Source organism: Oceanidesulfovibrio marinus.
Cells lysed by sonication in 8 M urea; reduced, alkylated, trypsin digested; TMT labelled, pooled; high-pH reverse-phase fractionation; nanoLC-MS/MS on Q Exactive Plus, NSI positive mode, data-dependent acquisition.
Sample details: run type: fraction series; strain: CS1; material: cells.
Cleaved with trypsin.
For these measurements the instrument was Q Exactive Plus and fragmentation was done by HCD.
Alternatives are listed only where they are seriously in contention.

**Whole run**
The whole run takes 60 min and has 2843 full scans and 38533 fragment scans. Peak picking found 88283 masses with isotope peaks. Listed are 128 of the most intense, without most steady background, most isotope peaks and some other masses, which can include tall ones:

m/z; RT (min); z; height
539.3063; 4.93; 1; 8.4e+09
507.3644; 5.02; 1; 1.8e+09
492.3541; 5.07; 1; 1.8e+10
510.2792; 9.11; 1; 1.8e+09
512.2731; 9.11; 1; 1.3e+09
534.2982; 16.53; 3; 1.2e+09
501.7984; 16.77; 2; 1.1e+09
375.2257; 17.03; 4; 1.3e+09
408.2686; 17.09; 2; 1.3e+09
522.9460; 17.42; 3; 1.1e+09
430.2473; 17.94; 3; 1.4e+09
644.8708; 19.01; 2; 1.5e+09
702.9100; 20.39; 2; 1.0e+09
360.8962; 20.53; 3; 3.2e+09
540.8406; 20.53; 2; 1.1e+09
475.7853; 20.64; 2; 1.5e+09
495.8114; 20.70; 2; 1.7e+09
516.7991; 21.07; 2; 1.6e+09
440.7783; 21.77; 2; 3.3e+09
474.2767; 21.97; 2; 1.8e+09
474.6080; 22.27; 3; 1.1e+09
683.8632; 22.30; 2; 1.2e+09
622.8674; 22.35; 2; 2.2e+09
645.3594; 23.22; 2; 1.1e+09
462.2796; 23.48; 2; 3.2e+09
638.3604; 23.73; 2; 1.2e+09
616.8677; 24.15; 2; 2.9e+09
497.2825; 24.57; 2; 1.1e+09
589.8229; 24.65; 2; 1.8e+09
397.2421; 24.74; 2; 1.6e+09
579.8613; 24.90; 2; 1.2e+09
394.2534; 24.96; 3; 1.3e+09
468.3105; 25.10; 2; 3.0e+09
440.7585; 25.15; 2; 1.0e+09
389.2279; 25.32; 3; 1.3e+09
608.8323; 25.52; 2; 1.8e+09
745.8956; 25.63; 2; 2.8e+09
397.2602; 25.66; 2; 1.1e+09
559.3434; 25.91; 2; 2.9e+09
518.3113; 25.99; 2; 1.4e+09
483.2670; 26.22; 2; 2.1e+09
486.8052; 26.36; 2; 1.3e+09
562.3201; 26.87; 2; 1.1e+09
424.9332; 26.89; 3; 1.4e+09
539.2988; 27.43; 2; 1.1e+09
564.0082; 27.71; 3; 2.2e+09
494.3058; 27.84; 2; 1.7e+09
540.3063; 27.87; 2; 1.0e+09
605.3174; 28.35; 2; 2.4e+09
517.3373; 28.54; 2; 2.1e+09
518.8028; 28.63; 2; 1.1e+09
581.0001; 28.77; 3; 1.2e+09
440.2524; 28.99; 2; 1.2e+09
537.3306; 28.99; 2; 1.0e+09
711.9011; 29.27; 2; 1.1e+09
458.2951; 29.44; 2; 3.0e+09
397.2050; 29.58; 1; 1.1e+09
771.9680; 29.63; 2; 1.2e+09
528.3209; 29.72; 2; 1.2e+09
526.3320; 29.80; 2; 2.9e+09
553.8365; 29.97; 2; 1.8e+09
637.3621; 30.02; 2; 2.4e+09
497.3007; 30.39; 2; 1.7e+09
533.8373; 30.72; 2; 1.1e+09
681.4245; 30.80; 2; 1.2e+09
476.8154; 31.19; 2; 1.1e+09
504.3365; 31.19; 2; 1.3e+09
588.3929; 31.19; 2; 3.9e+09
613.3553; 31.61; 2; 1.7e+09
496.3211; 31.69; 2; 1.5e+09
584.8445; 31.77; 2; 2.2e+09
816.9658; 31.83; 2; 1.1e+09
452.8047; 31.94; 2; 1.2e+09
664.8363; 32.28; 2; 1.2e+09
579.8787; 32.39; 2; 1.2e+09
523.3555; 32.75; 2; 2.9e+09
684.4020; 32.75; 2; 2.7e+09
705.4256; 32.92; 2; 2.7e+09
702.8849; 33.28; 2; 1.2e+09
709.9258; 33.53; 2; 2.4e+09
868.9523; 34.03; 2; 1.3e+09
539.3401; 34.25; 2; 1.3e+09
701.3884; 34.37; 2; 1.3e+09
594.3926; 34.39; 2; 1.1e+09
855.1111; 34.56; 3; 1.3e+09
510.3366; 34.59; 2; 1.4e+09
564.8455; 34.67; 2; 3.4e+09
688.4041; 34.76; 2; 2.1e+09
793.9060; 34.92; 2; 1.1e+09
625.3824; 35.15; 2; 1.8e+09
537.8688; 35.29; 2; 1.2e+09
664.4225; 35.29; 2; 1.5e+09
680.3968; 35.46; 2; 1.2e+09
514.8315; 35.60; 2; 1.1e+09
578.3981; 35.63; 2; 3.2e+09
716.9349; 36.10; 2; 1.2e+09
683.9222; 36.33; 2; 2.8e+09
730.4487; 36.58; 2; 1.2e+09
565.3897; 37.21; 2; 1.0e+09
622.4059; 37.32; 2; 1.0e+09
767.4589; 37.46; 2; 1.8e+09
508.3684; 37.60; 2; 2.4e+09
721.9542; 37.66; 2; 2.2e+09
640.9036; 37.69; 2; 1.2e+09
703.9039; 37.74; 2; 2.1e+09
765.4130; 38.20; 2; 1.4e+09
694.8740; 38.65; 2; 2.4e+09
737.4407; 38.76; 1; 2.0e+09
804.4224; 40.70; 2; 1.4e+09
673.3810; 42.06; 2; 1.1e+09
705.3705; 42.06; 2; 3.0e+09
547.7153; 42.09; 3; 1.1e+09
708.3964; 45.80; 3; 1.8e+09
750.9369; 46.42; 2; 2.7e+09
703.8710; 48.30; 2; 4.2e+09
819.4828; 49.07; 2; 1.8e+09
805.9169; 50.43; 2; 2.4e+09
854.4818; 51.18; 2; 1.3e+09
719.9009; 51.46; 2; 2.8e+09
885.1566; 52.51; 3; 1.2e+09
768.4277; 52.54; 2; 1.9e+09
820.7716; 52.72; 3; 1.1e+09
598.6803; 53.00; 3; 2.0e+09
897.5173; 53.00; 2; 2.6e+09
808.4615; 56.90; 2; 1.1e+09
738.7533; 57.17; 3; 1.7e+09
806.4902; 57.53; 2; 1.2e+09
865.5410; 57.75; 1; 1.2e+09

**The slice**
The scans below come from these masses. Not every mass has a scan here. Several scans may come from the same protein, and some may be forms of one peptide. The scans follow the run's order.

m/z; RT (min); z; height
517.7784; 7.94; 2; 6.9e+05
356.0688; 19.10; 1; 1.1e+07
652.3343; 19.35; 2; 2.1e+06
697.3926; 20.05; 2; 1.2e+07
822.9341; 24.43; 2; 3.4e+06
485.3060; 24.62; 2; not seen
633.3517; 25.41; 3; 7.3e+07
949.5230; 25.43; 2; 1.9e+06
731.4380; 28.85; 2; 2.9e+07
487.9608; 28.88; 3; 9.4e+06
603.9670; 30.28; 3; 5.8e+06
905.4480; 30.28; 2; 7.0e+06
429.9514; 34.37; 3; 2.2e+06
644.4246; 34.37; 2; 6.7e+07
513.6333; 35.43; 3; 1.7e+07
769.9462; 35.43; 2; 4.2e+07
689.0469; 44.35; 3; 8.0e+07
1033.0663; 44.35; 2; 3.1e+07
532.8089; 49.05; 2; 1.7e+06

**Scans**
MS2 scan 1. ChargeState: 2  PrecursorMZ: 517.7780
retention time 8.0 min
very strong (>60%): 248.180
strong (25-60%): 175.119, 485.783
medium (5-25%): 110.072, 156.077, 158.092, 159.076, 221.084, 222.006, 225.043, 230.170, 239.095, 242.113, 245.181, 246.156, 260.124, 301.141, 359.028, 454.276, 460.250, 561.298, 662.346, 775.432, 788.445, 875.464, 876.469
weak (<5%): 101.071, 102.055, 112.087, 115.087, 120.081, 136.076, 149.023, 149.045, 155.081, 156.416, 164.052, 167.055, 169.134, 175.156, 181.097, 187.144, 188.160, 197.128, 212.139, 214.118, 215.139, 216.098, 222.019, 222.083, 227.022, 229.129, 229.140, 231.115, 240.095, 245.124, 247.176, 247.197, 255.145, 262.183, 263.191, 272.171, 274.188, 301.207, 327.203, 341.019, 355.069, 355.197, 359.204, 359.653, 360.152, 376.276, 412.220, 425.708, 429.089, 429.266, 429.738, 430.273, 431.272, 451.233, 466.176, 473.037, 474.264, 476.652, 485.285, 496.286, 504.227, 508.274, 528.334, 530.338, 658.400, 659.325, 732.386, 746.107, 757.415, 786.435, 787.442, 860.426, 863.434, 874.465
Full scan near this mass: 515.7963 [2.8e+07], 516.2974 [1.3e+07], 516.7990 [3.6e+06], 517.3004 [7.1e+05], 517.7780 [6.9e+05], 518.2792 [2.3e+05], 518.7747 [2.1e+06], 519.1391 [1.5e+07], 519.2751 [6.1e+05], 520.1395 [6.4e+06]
Top hit: TGTLTTTSPR 0.99
Fragment assignments:
175.119	y1
662.346	y6
561.298	y5
260.124	b3
242.113	b3-18
158.092	y1-17
775.432	y7
159.076	b2
460.250	y4
255.145	y2-17
429.738	y8-18^2
112.087	imm(R-17)
359.204	y3
272.171	y2
355.197	b4-18
757.415	y7-18

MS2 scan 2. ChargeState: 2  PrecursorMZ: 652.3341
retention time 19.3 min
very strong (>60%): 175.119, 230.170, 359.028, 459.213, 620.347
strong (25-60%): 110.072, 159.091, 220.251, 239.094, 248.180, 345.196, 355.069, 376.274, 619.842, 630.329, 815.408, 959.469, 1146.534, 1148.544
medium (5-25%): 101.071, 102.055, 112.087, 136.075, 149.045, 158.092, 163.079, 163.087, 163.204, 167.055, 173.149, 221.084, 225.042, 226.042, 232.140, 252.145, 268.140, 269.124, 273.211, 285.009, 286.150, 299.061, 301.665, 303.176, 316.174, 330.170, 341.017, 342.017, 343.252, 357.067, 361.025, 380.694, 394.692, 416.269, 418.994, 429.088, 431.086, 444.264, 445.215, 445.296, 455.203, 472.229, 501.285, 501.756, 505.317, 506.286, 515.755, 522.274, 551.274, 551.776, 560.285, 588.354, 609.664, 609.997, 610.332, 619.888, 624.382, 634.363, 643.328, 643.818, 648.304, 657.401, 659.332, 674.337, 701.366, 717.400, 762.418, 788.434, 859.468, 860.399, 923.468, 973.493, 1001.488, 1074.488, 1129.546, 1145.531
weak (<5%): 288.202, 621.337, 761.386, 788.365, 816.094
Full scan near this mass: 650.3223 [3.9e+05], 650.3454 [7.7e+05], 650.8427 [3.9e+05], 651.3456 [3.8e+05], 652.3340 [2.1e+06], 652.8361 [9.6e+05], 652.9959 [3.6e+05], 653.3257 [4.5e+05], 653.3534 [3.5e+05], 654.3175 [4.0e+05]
Top hit: [TMT6plex]-DVGEANWQR 0.99
Fragment assignments:
175.119	y1
230.170	tag ion
345.196	b1
159.091	imm(W)
815.408	b6
630.329	b4
959.469	y8
643.818	p-17^2
674.337	y5
643.328	p-18^2
860.399	y7
444.264	b2
286.150	y2-17
112.087	imm(R-17)
701.366	b5
158.092	y1-17
1001.488	b7
101.071	imm(Q)
1129.546	b8
416.269	a2
501.285	b3
303.176	y2
102.055	imm(E)
973.493	a7
472.229	y3-17

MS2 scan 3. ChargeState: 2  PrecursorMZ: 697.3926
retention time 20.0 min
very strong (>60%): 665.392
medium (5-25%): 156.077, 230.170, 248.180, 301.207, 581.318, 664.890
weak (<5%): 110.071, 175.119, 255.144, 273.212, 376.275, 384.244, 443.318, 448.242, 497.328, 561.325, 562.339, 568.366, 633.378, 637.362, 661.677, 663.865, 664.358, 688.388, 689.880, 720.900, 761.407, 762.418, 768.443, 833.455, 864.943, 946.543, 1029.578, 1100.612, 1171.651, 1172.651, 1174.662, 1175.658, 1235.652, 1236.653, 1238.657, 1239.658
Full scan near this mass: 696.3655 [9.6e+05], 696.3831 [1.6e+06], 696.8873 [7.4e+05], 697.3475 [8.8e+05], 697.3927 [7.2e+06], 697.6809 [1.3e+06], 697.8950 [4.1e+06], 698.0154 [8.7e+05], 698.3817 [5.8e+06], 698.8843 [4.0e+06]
Top hit: [TMT6plex]-AM[Oxidation]IAEAGEK[TMT6plex] 0.90
Fragment assignments:
665.392	p-64^2
230.170	tag ion
301.207	b1
376.275	y1
633.378	y4
833.455	y6
562.339	y3
273.212	a1
762.418	y5
448.242	b2
384.244	b2-64
1029.578	y8-64
497.328	b3-64
688.388	p-18^2
946.543	y7
761.407	b5
561.325	b3
568.366	b4-64
768.443	b6-64

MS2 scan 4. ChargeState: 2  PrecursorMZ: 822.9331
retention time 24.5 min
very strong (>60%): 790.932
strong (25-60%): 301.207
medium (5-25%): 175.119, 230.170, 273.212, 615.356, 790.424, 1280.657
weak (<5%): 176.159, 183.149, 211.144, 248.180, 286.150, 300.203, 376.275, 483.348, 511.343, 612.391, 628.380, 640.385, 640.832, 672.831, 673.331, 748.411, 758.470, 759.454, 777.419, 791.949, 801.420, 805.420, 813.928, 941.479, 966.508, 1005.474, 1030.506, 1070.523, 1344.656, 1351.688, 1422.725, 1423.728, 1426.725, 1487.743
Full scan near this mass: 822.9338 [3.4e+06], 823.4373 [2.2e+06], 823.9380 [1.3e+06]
Top hit: [TMT6plex]-APIEGM[Oxidation]ADQLAQR 0.99
Fragment assignments:
790.932	p-64^2
301.207	b1
230.170	tag ion
615.356	y5
273.212	a1
1280.657	y12-64
175.119	y1
1344.656	y12
966.508	b8-64
813.928	p-18^2
640.385	b4
941.479	y9-64
1030.506	b8
483.348	a3
511.343	b3
1005.474	y9
286.150	y2-17
673.331	y12^2+i
672.831	y12^2
801.420	y7
1070.523	y10-64
640.832	y12-64^2
612.391	a4

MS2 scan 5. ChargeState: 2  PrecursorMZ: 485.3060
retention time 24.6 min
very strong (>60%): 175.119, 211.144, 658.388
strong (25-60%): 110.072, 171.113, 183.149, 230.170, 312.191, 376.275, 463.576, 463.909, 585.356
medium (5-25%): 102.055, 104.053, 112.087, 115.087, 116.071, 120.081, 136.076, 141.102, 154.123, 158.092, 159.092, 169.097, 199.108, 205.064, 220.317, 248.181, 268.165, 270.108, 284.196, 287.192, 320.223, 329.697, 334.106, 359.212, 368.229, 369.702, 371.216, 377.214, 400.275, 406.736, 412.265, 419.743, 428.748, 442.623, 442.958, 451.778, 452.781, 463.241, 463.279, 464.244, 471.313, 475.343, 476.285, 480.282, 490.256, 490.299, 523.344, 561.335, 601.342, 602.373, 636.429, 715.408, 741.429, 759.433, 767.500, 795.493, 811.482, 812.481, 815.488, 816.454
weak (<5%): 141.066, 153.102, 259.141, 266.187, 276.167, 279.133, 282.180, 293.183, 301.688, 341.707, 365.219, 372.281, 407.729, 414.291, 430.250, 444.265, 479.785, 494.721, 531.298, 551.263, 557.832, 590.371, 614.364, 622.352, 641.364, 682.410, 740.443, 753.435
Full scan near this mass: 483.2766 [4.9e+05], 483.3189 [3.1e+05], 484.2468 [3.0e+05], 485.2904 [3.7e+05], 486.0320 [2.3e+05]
Top hit: [TMT6plex]-GIANPLR 0.98
Fragment assignments:
175.119	y1
585.356	b4
230.170	tag ion
158.092	y1-17
795.493	b6
368.229	y3-17
471.313	b3
112.087	imm(R-17)
400.275	b2
287.192	b1
767.500	a6
682.410	b5
372.281	a2

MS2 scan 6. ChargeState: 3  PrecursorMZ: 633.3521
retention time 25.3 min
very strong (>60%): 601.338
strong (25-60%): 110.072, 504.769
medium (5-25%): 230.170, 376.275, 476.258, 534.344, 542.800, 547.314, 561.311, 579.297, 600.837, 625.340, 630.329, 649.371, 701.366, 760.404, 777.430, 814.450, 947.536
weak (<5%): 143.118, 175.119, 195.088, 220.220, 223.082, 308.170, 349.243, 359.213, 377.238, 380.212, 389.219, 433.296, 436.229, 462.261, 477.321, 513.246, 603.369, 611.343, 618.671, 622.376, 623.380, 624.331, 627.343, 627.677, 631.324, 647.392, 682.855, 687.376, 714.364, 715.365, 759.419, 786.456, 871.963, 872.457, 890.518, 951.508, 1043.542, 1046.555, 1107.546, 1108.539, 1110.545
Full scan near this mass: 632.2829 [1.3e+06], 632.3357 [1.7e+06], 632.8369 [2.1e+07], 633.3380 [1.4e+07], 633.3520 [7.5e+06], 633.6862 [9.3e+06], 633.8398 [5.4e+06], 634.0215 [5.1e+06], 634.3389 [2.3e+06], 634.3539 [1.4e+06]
Top hit: [TMT6plex]-EVGDAIHGIQN[Deamidated]GTK[TMT6plex] 0.99
Fragment assignments:
504.769	b8^2
110.072	imm(H)
814.450	b6
534.344	y3
649.371	y4
476.258	b7^2
701.366	b5
230.170	tag ion
542.800	y8^2
630.329	b4
777.430	y5
947.536	y7
561.311	b9^2
376.275	y1
625.340	b10^2
760.404	y5-17
195.088	HG internal
682.855	b11^2
627.677	p-17^3
890.518	y6
380.212	y5-18^2
627.343	p-18^3
786.456	a6
477.321	y2
308.170	IHG internal
759.419	y5-18
951.508	b7
436.229	HGIQ internal
359.213	b1
389.219	y5^2

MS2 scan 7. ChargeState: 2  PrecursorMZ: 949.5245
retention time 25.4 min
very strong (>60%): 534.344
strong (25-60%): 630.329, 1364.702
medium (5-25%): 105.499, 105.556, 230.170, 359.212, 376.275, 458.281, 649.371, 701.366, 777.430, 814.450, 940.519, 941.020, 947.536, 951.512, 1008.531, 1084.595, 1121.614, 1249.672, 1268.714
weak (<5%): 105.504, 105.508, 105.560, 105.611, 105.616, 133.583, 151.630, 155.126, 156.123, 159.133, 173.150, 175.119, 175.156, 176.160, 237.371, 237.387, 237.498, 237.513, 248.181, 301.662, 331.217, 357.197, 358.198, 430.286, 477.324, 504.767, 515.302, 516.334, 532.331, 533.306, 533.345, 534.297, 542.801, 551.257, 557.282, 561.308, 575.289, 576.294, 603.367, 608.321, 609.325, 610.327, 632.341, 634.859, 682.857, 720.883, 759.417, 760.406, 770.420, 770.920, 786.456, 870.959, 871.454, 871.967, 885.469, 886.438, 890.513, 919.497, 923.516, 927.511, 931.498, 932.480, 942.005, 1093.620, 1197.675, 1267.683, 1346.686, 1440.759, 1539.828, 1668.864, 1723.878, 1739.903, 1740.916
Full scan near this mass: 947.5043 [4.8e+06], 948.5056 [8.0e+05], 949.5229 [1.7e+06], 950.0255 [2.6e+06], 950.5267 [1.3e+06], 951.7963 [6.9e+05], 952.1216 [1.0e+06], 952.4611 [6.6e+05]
Same neutral mass as scan 6, in a different charge state and at about the same time. Recurring here: that scan's y1, y2, y3, y4, y5, y6, y7 and y8^2.
Top hit: [TMT6plex]-EVGDAIHGIQN[Deamidated]GTK[TMT6plex] 0.99
Fragment assignments:
534.344	y3
630.329	b4
1364.702	b11
814.450	b6
649.371	y4
941.020	p-18^2+i
1084.595	y8
230.170	tag ion
701.366	b5
947.536	y7
951.512	b7
940.519	p-18^2
359.212	b1
1268.714	y10
376.275	y1
777.430	y5
1249.672	b10
1121.614	b9
458.281	b2
1008.531	b8
477.324	y2
770.920	y13^2+i
770.420	y13^2
890.513	y6
542.801	y8^2
760.406	y5-17
786.456	a6
515.302	b3
1440.759	y12
1197.675	y9
430.286	a2
1539.828	y13
923.516	a7
634.859	y10^2
331.217	a1
516.334	y3-18
682.857	b11^2
720.883	y12^2
1093.620	a9
759.417	y5-18
632.341	y4-17
504.767	b8^2
1346.686	b11-18
561.308	b9^2

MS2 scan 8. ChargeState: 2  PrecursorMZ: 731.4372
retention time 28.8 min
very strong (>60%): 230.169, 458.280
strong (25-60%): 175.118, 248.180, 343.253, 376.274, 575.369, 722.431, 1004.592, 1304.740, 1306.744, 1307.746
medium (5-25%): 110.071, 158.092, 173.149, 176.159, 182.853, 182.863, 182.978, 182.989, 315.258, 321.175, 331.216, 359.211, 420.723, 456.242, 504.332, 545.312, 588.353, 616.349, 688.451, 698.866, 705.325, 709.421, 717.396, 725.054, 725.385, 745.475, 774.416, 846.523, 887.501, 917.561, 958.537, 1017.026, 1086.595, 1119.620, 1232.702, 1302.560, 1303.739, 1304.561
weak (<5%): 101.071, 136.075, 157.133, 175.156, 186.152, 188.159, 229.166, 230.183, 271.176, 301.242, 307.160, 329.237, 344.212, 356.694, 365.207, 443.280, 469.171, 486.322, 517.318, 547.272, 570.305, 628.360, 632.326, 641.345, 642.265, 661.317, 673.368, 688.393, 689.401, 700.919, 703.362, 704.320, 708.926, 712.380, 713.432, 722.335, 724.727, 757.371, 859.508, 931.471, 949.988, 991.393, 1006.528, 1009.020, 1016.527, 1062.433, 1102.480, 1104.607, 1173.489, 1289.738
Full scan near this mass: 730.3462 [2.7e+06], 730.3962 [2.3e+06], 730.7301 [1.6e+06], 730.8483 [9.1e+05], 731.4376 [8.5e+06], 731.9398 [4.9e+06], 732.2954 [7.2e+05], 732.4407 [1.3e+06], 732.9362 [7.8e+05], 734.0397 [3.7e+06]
Top hit: [TMT6plex]-IDSATGLAQK[TMT6plex] 0.99
Fragment assignments:
230.169	tag ion
458.280	b2
376.274	y1
343.253	b1
1004.592	y8
722.431	p-18^2
575.369	y3
1119.620	y9
504.332	y2
315.258	a1
745.475	y5
846.523	y6
616.349	b4
887.501	b7
958.537	b8
545.312	b3
717.396	b5
1086.595	b9
774.416	b6
917.561	y7
588.353	a4
688.451	y4
859.508	a7
101.071	imm(Q)
486.322	y2-18
517.318	a3
689.401	a5

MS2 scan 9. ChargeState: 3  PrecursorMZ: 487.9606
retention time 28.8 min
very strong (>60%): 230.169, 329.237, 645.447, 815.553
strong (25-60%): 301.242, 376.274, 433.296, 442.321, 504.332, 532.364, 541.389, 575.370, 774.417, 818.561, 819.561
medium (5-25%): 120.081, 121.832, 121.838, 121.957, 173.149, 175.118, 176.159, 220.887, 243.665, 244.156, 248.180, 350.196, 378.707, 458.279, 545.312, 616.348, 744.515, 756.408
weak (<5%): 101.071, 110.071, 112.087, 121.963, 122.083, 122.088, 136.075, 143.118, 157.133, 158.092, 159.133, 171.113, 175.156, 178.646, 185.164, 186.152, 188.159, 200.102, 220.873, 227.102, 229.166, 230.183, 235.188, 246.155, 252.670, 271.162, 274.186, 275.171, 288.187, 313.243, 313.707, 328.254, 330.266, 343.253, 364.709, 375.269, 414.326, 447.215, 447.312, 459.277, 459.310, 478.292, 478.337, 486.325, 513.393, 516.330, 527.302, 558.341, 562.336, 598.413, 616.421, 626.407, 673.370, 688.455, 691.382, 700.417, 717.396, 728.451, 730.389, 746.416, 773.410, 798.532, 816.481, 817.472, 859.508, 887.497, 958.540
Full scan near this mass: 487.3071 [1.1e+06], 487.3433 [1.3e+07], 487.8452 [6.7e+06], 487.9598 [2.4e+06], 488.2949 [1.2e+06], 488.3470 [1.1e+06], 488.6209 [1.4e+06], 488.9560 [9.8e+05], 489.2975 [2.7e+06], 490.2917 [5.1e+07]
Same neutral mass as scan 8, in a different charge state and at about the same time. Shared peaks include that scan's b5, b6, b7, b8, y1, y2, y3 and y4.
Top hit: [TMT6plex]-IDSATGLAQK[TMT6plex] 0.99
Fragment assignments:
230.169	tag ion
376.274	y1
504.332	y2
774.417	b6
575.370	y3
545.312	b3
616.348	b4
458.279	b2
244.156	y2-17^2
756.408	b6-18
887.497	b7
252.670	y2^2
343.253	b1
558.341	y3-17
717.396	b5
486.325	y2-18
101.071	imm(Q)
859.508	a7
527.302	b3-18
688.455	y4
728.451	y5-17
288.187	y3^2
958.540	b8

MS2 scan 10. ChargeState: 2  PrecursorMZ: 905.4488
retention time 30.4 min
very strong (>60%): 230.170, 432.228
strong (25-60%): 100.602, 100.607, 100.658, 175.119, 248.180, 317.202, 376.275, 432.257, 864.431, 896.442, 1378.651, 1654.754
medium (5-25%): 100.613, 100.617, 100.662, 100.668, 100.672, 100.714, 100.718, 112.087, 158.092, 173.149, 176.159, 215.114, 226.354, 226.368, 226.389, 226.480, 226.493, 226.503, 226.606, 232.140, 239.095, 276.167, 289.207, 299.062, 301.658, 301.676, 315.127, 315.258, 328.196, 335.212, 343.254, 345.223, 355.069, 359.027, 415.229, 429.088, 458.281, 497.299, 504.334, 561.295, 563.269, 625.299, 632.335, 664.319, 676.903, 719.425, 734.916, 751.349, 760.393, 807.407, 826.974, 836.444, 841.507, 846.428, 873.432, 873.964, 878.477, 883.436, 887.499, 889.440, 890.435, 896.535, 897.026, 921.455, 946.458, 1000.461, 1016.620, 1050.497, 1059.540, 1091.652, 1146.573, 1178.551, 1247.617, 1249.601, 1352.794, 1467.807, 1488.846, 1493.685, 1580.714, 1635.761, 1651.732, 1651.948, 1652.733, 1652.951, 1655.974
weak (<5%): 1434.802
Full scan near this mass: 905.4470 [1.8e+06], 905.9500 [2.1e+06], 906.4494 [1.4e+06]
Top hit: [TMT6plex]-SDMTSLGEQAESIGR 0.99
Fragment assignments:
432.228	b2
230.170	tag ion
896.442	p-18^2
175.119	y1
432.257	y4
317.202	b1
864.431	b6
946.458	y9
1050.497	b8
563.269	b3
664.319	b4
760.393	y7
751.349	b5
1247.617	y12
1146.573	y11
232.140	y2
1493.685	y14
1178.551	b9
921.455	b7
289.207	a1
215.114	y2-17
1059.540	y10
1249.601	b10
632.335	y6
112.087	imm(R-17)
345.223	y3
1635.761	b14
846.428	b6-18
890.435	y8+i
158.092	y1-17
889.440	y8
561.295	y5
328.196	y3-17
415.229	y4-17
315.127	GEQ internal

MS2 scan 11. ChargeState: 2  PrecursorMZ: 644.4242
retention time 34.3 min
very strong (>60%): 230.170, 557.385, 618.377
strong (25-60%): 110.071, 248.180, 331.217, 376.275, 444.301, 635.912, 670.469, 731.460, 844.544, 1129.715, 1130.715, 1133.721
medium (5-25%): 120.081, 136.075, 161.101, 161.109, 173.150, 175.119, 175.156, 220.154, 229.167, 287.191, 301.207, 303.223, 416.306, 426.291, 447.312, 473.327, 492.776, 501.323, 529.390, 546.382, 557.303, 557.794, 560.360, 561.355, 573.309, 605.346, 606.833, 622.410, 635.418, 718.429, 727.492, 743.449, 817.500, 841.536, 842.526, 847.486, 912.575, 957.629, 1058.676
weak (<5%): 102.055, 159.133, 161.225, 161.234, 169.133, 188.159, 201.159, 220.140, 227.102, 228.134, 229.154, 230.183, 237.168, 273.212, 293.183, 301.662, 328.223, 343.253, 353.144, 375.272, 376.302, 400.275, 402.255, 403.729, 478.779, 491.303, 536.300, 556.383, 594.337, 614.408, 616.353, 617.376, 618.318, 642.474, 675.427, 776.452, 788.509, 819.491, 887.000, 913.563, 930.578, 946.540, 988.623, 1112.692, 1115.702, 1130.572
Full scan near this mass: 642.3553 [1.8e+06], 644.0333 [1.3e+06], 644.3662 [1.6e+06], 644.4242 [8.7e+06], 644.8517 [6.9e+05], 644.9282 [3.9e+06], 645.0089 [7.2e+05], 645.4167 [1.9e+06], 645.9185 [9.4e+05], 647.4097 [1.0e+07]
Top hit: [TMT6plex]-TILIGNAK[TMT6plex] 0.99
Fragment assignments:
230.170	tag ion
618.377	y4
557.385	b3
444.301	b2
376.275	y1
331.217	b1
731.460	y5
670.469	b4
635.912	p-17^2
844.544	y6
447.312	y2
957.629	y7
635.418	p-18^2
561.355	y3
416.306	a2
303.223	a1
841.536	b6
727.492	b5
912.575	b7
426.291	b2-18
529.390	a3
642.474	a4

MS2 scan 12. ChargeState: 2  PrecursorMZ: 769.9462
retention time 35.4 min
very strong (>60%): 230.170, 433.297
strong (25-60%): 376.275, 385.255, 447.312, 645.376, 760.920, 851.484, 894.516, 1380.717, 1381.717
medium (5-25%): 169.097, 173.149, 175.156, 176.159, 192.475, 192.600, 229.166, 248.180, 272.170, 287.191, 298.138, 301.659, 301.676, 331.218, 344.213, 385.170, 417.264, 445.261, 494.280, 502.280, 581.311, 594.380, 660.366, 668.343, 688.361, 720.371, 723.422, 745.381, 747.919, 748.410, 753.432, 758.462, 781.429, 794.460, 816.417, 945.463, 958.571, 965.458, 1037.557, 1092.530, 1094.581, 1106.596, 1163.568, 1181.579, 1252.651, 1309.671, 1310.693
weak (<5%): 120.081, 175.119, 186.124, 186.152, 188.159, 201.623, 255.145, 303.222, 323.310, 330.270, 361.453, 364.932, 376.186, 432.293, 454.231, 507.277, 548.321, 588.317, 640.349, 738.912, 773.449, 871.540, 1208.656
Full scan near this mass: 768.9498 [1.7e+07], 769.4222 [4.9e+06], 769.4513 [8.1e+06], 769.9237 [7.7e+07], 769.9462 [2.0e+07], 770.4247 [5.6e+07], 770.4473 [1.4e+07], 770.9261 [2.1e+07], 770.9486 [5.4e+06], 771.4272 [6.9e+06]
Top hit: [TMT6plex]-TYSSILPDGK[TMT6plex] 0.99
Fragment assignments:
230.170	tag ion
433.297	y2
376.275	y1
645.376	y4
894.516	b6
1106.596	b8
781.429	b5
758.462	y5
331.218	b1
494.280	b2
668.343	b4
581.311	b3
753.432	a5
958.571	y7
640.349	a4
548.321	y3
871.540	y6
1208.656	y9
303.222	a1
Probably co-isolated: [TMT6plex]-GGTGWGAEFAK[TMT6plex] [z=2] - b2 344.213, b3 445.261, y2 447.312, b4 502.280, y3 594.380, b5 688.361, y4 723.422, b6 745.381, y5 794.460, b7 816.417, y6 851.484, b8 945.463, y7 1037.557, b9 1092.530, y8 1094.581, b10 1163.568, y10 1252.651

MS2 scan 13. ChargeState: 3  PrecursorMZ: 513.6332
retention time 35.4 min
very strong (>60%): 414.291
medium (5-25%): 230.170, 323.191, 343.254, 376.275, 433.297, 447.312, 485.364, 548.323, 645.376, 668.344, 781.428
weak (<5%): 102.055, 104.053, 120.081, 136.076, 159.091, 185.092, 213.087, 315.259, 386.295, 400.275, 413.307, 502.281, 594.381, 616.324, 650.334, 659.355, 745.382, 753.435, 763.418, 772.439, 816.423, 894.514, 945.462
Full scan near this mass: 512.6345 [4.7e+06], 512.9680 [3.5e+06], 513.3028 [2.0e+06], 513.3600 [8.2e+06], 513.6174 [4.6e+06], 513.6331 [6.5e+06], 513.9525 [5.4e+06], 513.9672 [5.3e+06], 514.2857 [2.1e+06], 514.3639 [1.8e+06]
The same neutral mass as scan 12, in a different charge state and at about the same time. Recurring here: that scan's b4, b5, b6, y1, y2, y3 and y4.
Top hit: [TMT6plex]-TYSSILPDGK[TMT6plex] 0.99
Fragment assignments:
645.376	y4
323.191	y4^2
433.297	y2
668.344	b4
230.170	tag ion
376.275	y1
781.428	b5
548.323	y3
650.334	b4-18
753.435	a5
763.418	b5-18
894.514	b6
136.076	imm(Y)
Probably co-isolated: [TMT6plex]-GGTGWGAEFAK[TMT6plex] [z=3] - y2 447.312, b4 502.281, y3 594.381, b6 745.382, b7 816.423, b8 945.462

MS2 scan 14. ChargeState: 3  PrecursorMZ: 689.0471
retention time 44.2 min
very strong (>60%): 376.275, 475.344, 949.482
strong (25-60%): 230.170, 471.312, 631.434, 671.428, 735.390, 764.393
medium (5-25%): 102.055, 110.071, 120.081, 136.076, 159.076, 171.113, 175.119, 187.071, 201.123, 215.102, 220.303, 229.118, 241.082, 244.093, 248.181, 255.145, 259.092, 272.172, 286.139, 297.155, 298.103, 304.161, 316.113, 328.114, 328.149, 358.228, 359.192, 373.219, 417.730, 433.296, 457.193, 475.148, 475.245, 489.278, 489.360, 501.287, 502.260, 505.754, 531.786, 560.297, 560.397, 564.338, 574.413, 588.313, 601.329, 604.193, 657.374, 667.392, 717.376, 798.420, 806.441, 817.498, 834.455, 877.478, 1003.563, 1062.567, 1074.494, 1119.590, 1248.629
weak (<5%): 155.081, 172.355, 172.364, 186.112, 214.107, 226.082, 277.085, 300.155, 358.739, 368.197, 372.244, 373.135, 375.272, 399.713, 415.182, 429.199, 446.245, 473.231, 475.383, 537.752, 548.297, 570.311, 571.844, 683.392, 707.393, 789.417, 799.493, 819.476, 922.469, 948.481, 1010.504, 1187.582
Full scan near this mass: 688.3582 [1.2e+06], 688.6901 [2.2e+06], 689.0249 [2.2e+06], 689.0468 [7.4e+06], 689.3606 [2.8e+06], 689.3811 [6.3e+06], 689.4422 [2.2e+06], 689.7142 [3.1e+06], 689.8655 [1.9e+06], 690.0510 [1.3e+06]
Top hit: [TMT6plex]-AAESFVDLGEEGGVVK[TMT6plex] 0.99
Fragment assignments:
475.344	y2
376.275	y1
949.482	b7
735.390	b5
671.428	y5-17
631.434	y4
230.170	tag ion
834.455	b6
187.071	GE internal
244.093	EGG internal
120.081	imm(F)
1062.567	b8
817.498	y6
574.413	y3
102.055	imm(E)
1119.590	b9
588.313	b4
316.113	GEE internal
215.102	VD internal
259.092	EE internal
501.287	b3
1003.563	y8
229.118	DL internal
159.076	GE-28 internal
298.103	GEE-18 internal
717.376	b5-18
171.113	LG internal
286.139	DLG internal
241.082	EE-18 internal
201.123	DL-28 internal
1248.629	b10
707.393	a5
570.311	b4-18
300.155	LGE internal
373.135	GEEG internal
415.182	DLGE internal
372.244	b2
226.082	EGG-18 internal
799.493	y6-18
429.199	LGEE internal
Probably co-isolated: [TMT6plex]-QIPDDM[Oxidation]ELIYVETPR [z=3] - y1 175.119, y2 272.172, y3 373.219, b2 471.312, y4 502.260, y5 601.329, b4 683.392, y6 764.393, b5 798.420, y7 877.478, b7 1074.494, b8 1187.582

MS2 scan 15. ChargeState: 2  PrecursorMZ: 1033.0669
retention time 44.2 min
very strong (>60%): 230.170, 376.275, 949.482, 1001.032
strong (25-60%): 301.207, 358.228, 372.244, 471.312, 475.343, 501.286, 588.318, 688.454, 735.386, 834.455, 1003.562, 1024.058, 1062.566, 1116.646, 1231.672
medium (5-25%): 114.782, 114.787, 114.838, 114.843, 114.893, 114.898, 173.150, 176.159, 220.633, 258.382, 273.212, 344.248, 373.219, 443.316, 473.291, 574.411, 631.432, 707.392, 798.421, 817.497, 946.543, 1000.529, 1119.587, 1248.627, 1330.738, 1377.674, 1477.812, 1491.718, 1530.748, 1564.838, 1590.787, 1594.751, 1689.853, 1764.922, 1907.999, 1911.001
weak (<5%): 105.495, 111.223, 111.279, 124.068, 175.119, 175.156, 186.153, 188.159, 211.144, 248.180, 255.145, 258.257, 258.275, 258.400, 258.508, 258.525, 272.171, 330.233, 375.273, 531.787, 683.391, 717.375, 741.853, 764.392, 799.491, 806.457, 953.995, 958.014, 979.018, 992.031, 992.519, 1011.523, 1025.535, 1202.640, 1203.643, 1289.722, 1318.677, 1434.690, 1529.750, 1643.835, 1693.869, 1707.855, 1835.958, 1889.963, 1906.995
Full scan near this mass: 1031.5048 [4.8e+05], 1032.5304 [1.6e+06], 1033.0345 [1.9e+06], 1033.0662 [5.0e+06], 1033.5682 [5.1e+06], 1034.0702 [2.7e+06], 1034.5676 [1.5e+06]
The same neutral mass as scan 14, in a different charge state and at about the same time. The peaks in common include scan 14's b9, b10, y1, y2, y3, y4, y6 and y8.
Top hit: [TMT6plex]-AAESFVDLGEEGGVVK[TMT6plex] 0.99
Fragment assignments:
376.275	y1
949.482	b7
230.170	tag ion
1116.646	y9
501.286	b3
475.343	y2
688.454	y5
1003.562	y8
301.207	b1
834.455	b6
735.386	b5
1231.672	y10
372.244	b2
1024.058	p-18^2
588.318	b4
1062.566	b8
817.497	y6
1330.738	y11
1248.627	b10
1564.838	y13
273.212	a1
1377.674	b11
1689.853	b15
1590.787	b14
631.432	y4
1477.812	y12
946.543	y7
1119.587	b9
574.411	y3
707.392	a5
473.291	a3
1764.922	y15
1491.718	b13
344.248	a2
717.375	b5-18
806.457	a6
1434.690	b12
1693.869	y14
799.491	y6-18
Probably co-isolated: [TMT6plex]-QIPDDM[Oxidation]ELIYVETPR [z=2] - y1 175.119, y2 272.171, y3 373.219, b2 471.312, b4 683.391, y6 764.392, b5 798.421

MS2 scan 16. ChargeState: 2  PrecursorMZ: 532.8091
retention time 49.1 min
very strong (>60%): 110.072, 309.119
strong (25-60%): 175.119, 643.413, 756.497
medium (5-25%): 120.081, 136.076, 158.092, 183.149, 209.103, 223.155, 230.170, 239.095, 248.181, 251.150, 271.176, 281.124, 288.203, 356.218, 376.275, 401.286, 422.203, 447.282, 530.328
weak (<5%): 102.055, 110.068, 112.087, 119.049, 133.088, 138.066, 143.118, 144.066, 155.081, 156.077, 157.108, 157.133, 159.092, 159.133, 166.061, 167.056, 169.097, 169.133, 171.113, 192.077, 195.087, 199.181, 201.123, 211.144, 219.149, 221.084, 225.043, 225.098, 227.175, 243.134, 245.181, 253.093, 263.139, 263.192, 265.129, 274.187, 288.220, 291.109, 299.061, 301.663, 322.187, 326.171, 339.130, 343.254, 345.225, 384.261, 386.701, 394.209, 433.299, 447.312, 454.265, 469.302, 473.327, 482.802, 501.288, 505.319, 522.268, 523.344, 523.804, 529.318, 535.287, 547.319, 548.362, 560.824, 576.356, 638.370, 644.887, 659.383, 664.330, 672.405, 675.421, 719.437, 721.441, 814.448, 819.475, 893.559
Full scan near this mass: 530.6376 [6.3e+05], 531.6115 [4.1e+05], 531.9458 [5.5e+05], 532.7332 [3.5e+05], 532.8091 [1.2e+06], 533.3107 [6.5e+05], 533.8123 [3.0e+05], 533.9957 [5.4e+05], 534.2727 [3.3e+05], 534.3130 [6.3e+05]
Top hit: none found

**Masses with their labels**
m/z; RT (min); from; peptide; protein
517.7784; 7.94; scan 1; TGTLTTTSPR; P-type Zn(2+) transporter (A0ABX6NEG3)
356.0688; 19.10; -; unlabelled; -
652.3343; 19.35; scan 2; [TMT6plex]-DVGEANWQR; HAMP domain-containing protein (A0ABX6NIQ4)
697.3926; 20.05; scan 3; [TMT6plex]-AM[Oxidation]IAEAGEK[TMT6plex]; HAMP domain-containing protein (A0ABX6NIQ4)
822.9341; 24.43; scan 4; [TMT6plex]-APIEGM[Oxidation]ADQLAQR; P-type Zn(2+) transporter (A0ABX6NEG3)
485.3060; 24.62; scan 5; [TMT6plex]-GIANPLR; P-type Zn(2+) transporter (A0ABX6NEG3)
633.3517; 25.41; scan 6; [TMT6plex]-EVGDAIHGIQN[Deamidated]GTK[TMT6plex]; HAMP domain-containing protein (A0ABX6NIQ4)
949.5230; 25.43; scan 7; [TMT6plex]-EVGDAIHGIQN[Deamidated]GTK[TMT6plex]; HAMP domain-containing protein (A0ABX6NIQ4)
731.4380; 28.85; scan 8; [TMT6plex]-IDSATGLAQK[TMT6plex]; HAMP domain-containing protein (A0ABX6NIQ4)
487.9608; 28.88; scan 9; [TMT6plex]-IDSATGLAQK[TMT6plex]; HAMP domain-containing protein (A0ABX6NIQ4)
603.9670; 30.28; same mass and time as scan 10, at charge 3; [TMT6plex]-SDMTSLGEQAESIGR; HAMP domain-containing protein (A0ABX6NIQ4)
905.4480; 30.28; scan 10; [TMT6plex]-SDMTSLGEQAESIGR; HAMP domain-containing protein (A0ABX6NIQ4)
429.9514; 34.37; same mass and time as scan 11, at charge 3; [TMT6plex]-TILIGNAK[TMT6plex]; P-type Zn(2+) transporter (A0ABX6NEG3)
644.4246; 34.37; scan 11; [TMT6plex]-TILIGNAK[TMT6plex]; P-type Zn(2+) transporter (A0ABX6NEG3)
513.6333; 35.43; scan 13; [TMT6plex]-TYSSILPDGK[TMT6plex]; P-type Zn(2+) transporter (A0ABX6NEG3)
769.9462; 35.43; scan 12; [TMT6plex]-TYSSILPDGK[TMT6plex]; P-type Zn(2+) transporter (A0ABX6NEG3)
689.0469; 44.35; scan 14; [TMT6plex]-AAESFVDLGEEGGVVK[TMT6plex]; HAMP domain-containing protein (A0ABX6NIQ4)
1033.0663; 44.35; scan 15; [TMT6plex]-AAESFVDLGEEGGVVK[TMT6plex]; HAMP domain-containing protein (A0ABX6NIQ4)
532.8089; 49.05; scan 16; unlabelled; -

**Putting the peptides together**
- Scans 1, 4, 5, 11, 12 and 13: 5 peptides of P-type Zn(2+) transporter (E8L03_08685, A0ABX6NEG3). These scans cover residues 333-345, 422-431, 498-505, 545-551 and 591-600 of its 730 residues.
- Scans 2, 3, 6, 7, 8, 9, 10, 14 and 15: 6 peptides of HAMP domain-containing protein (E8L03_17095, A0ABX6NIQ4). These scans cover residues 282-290, 297-312, 428-436, 569-583, 636-649 and 662-671 of its 758 residues.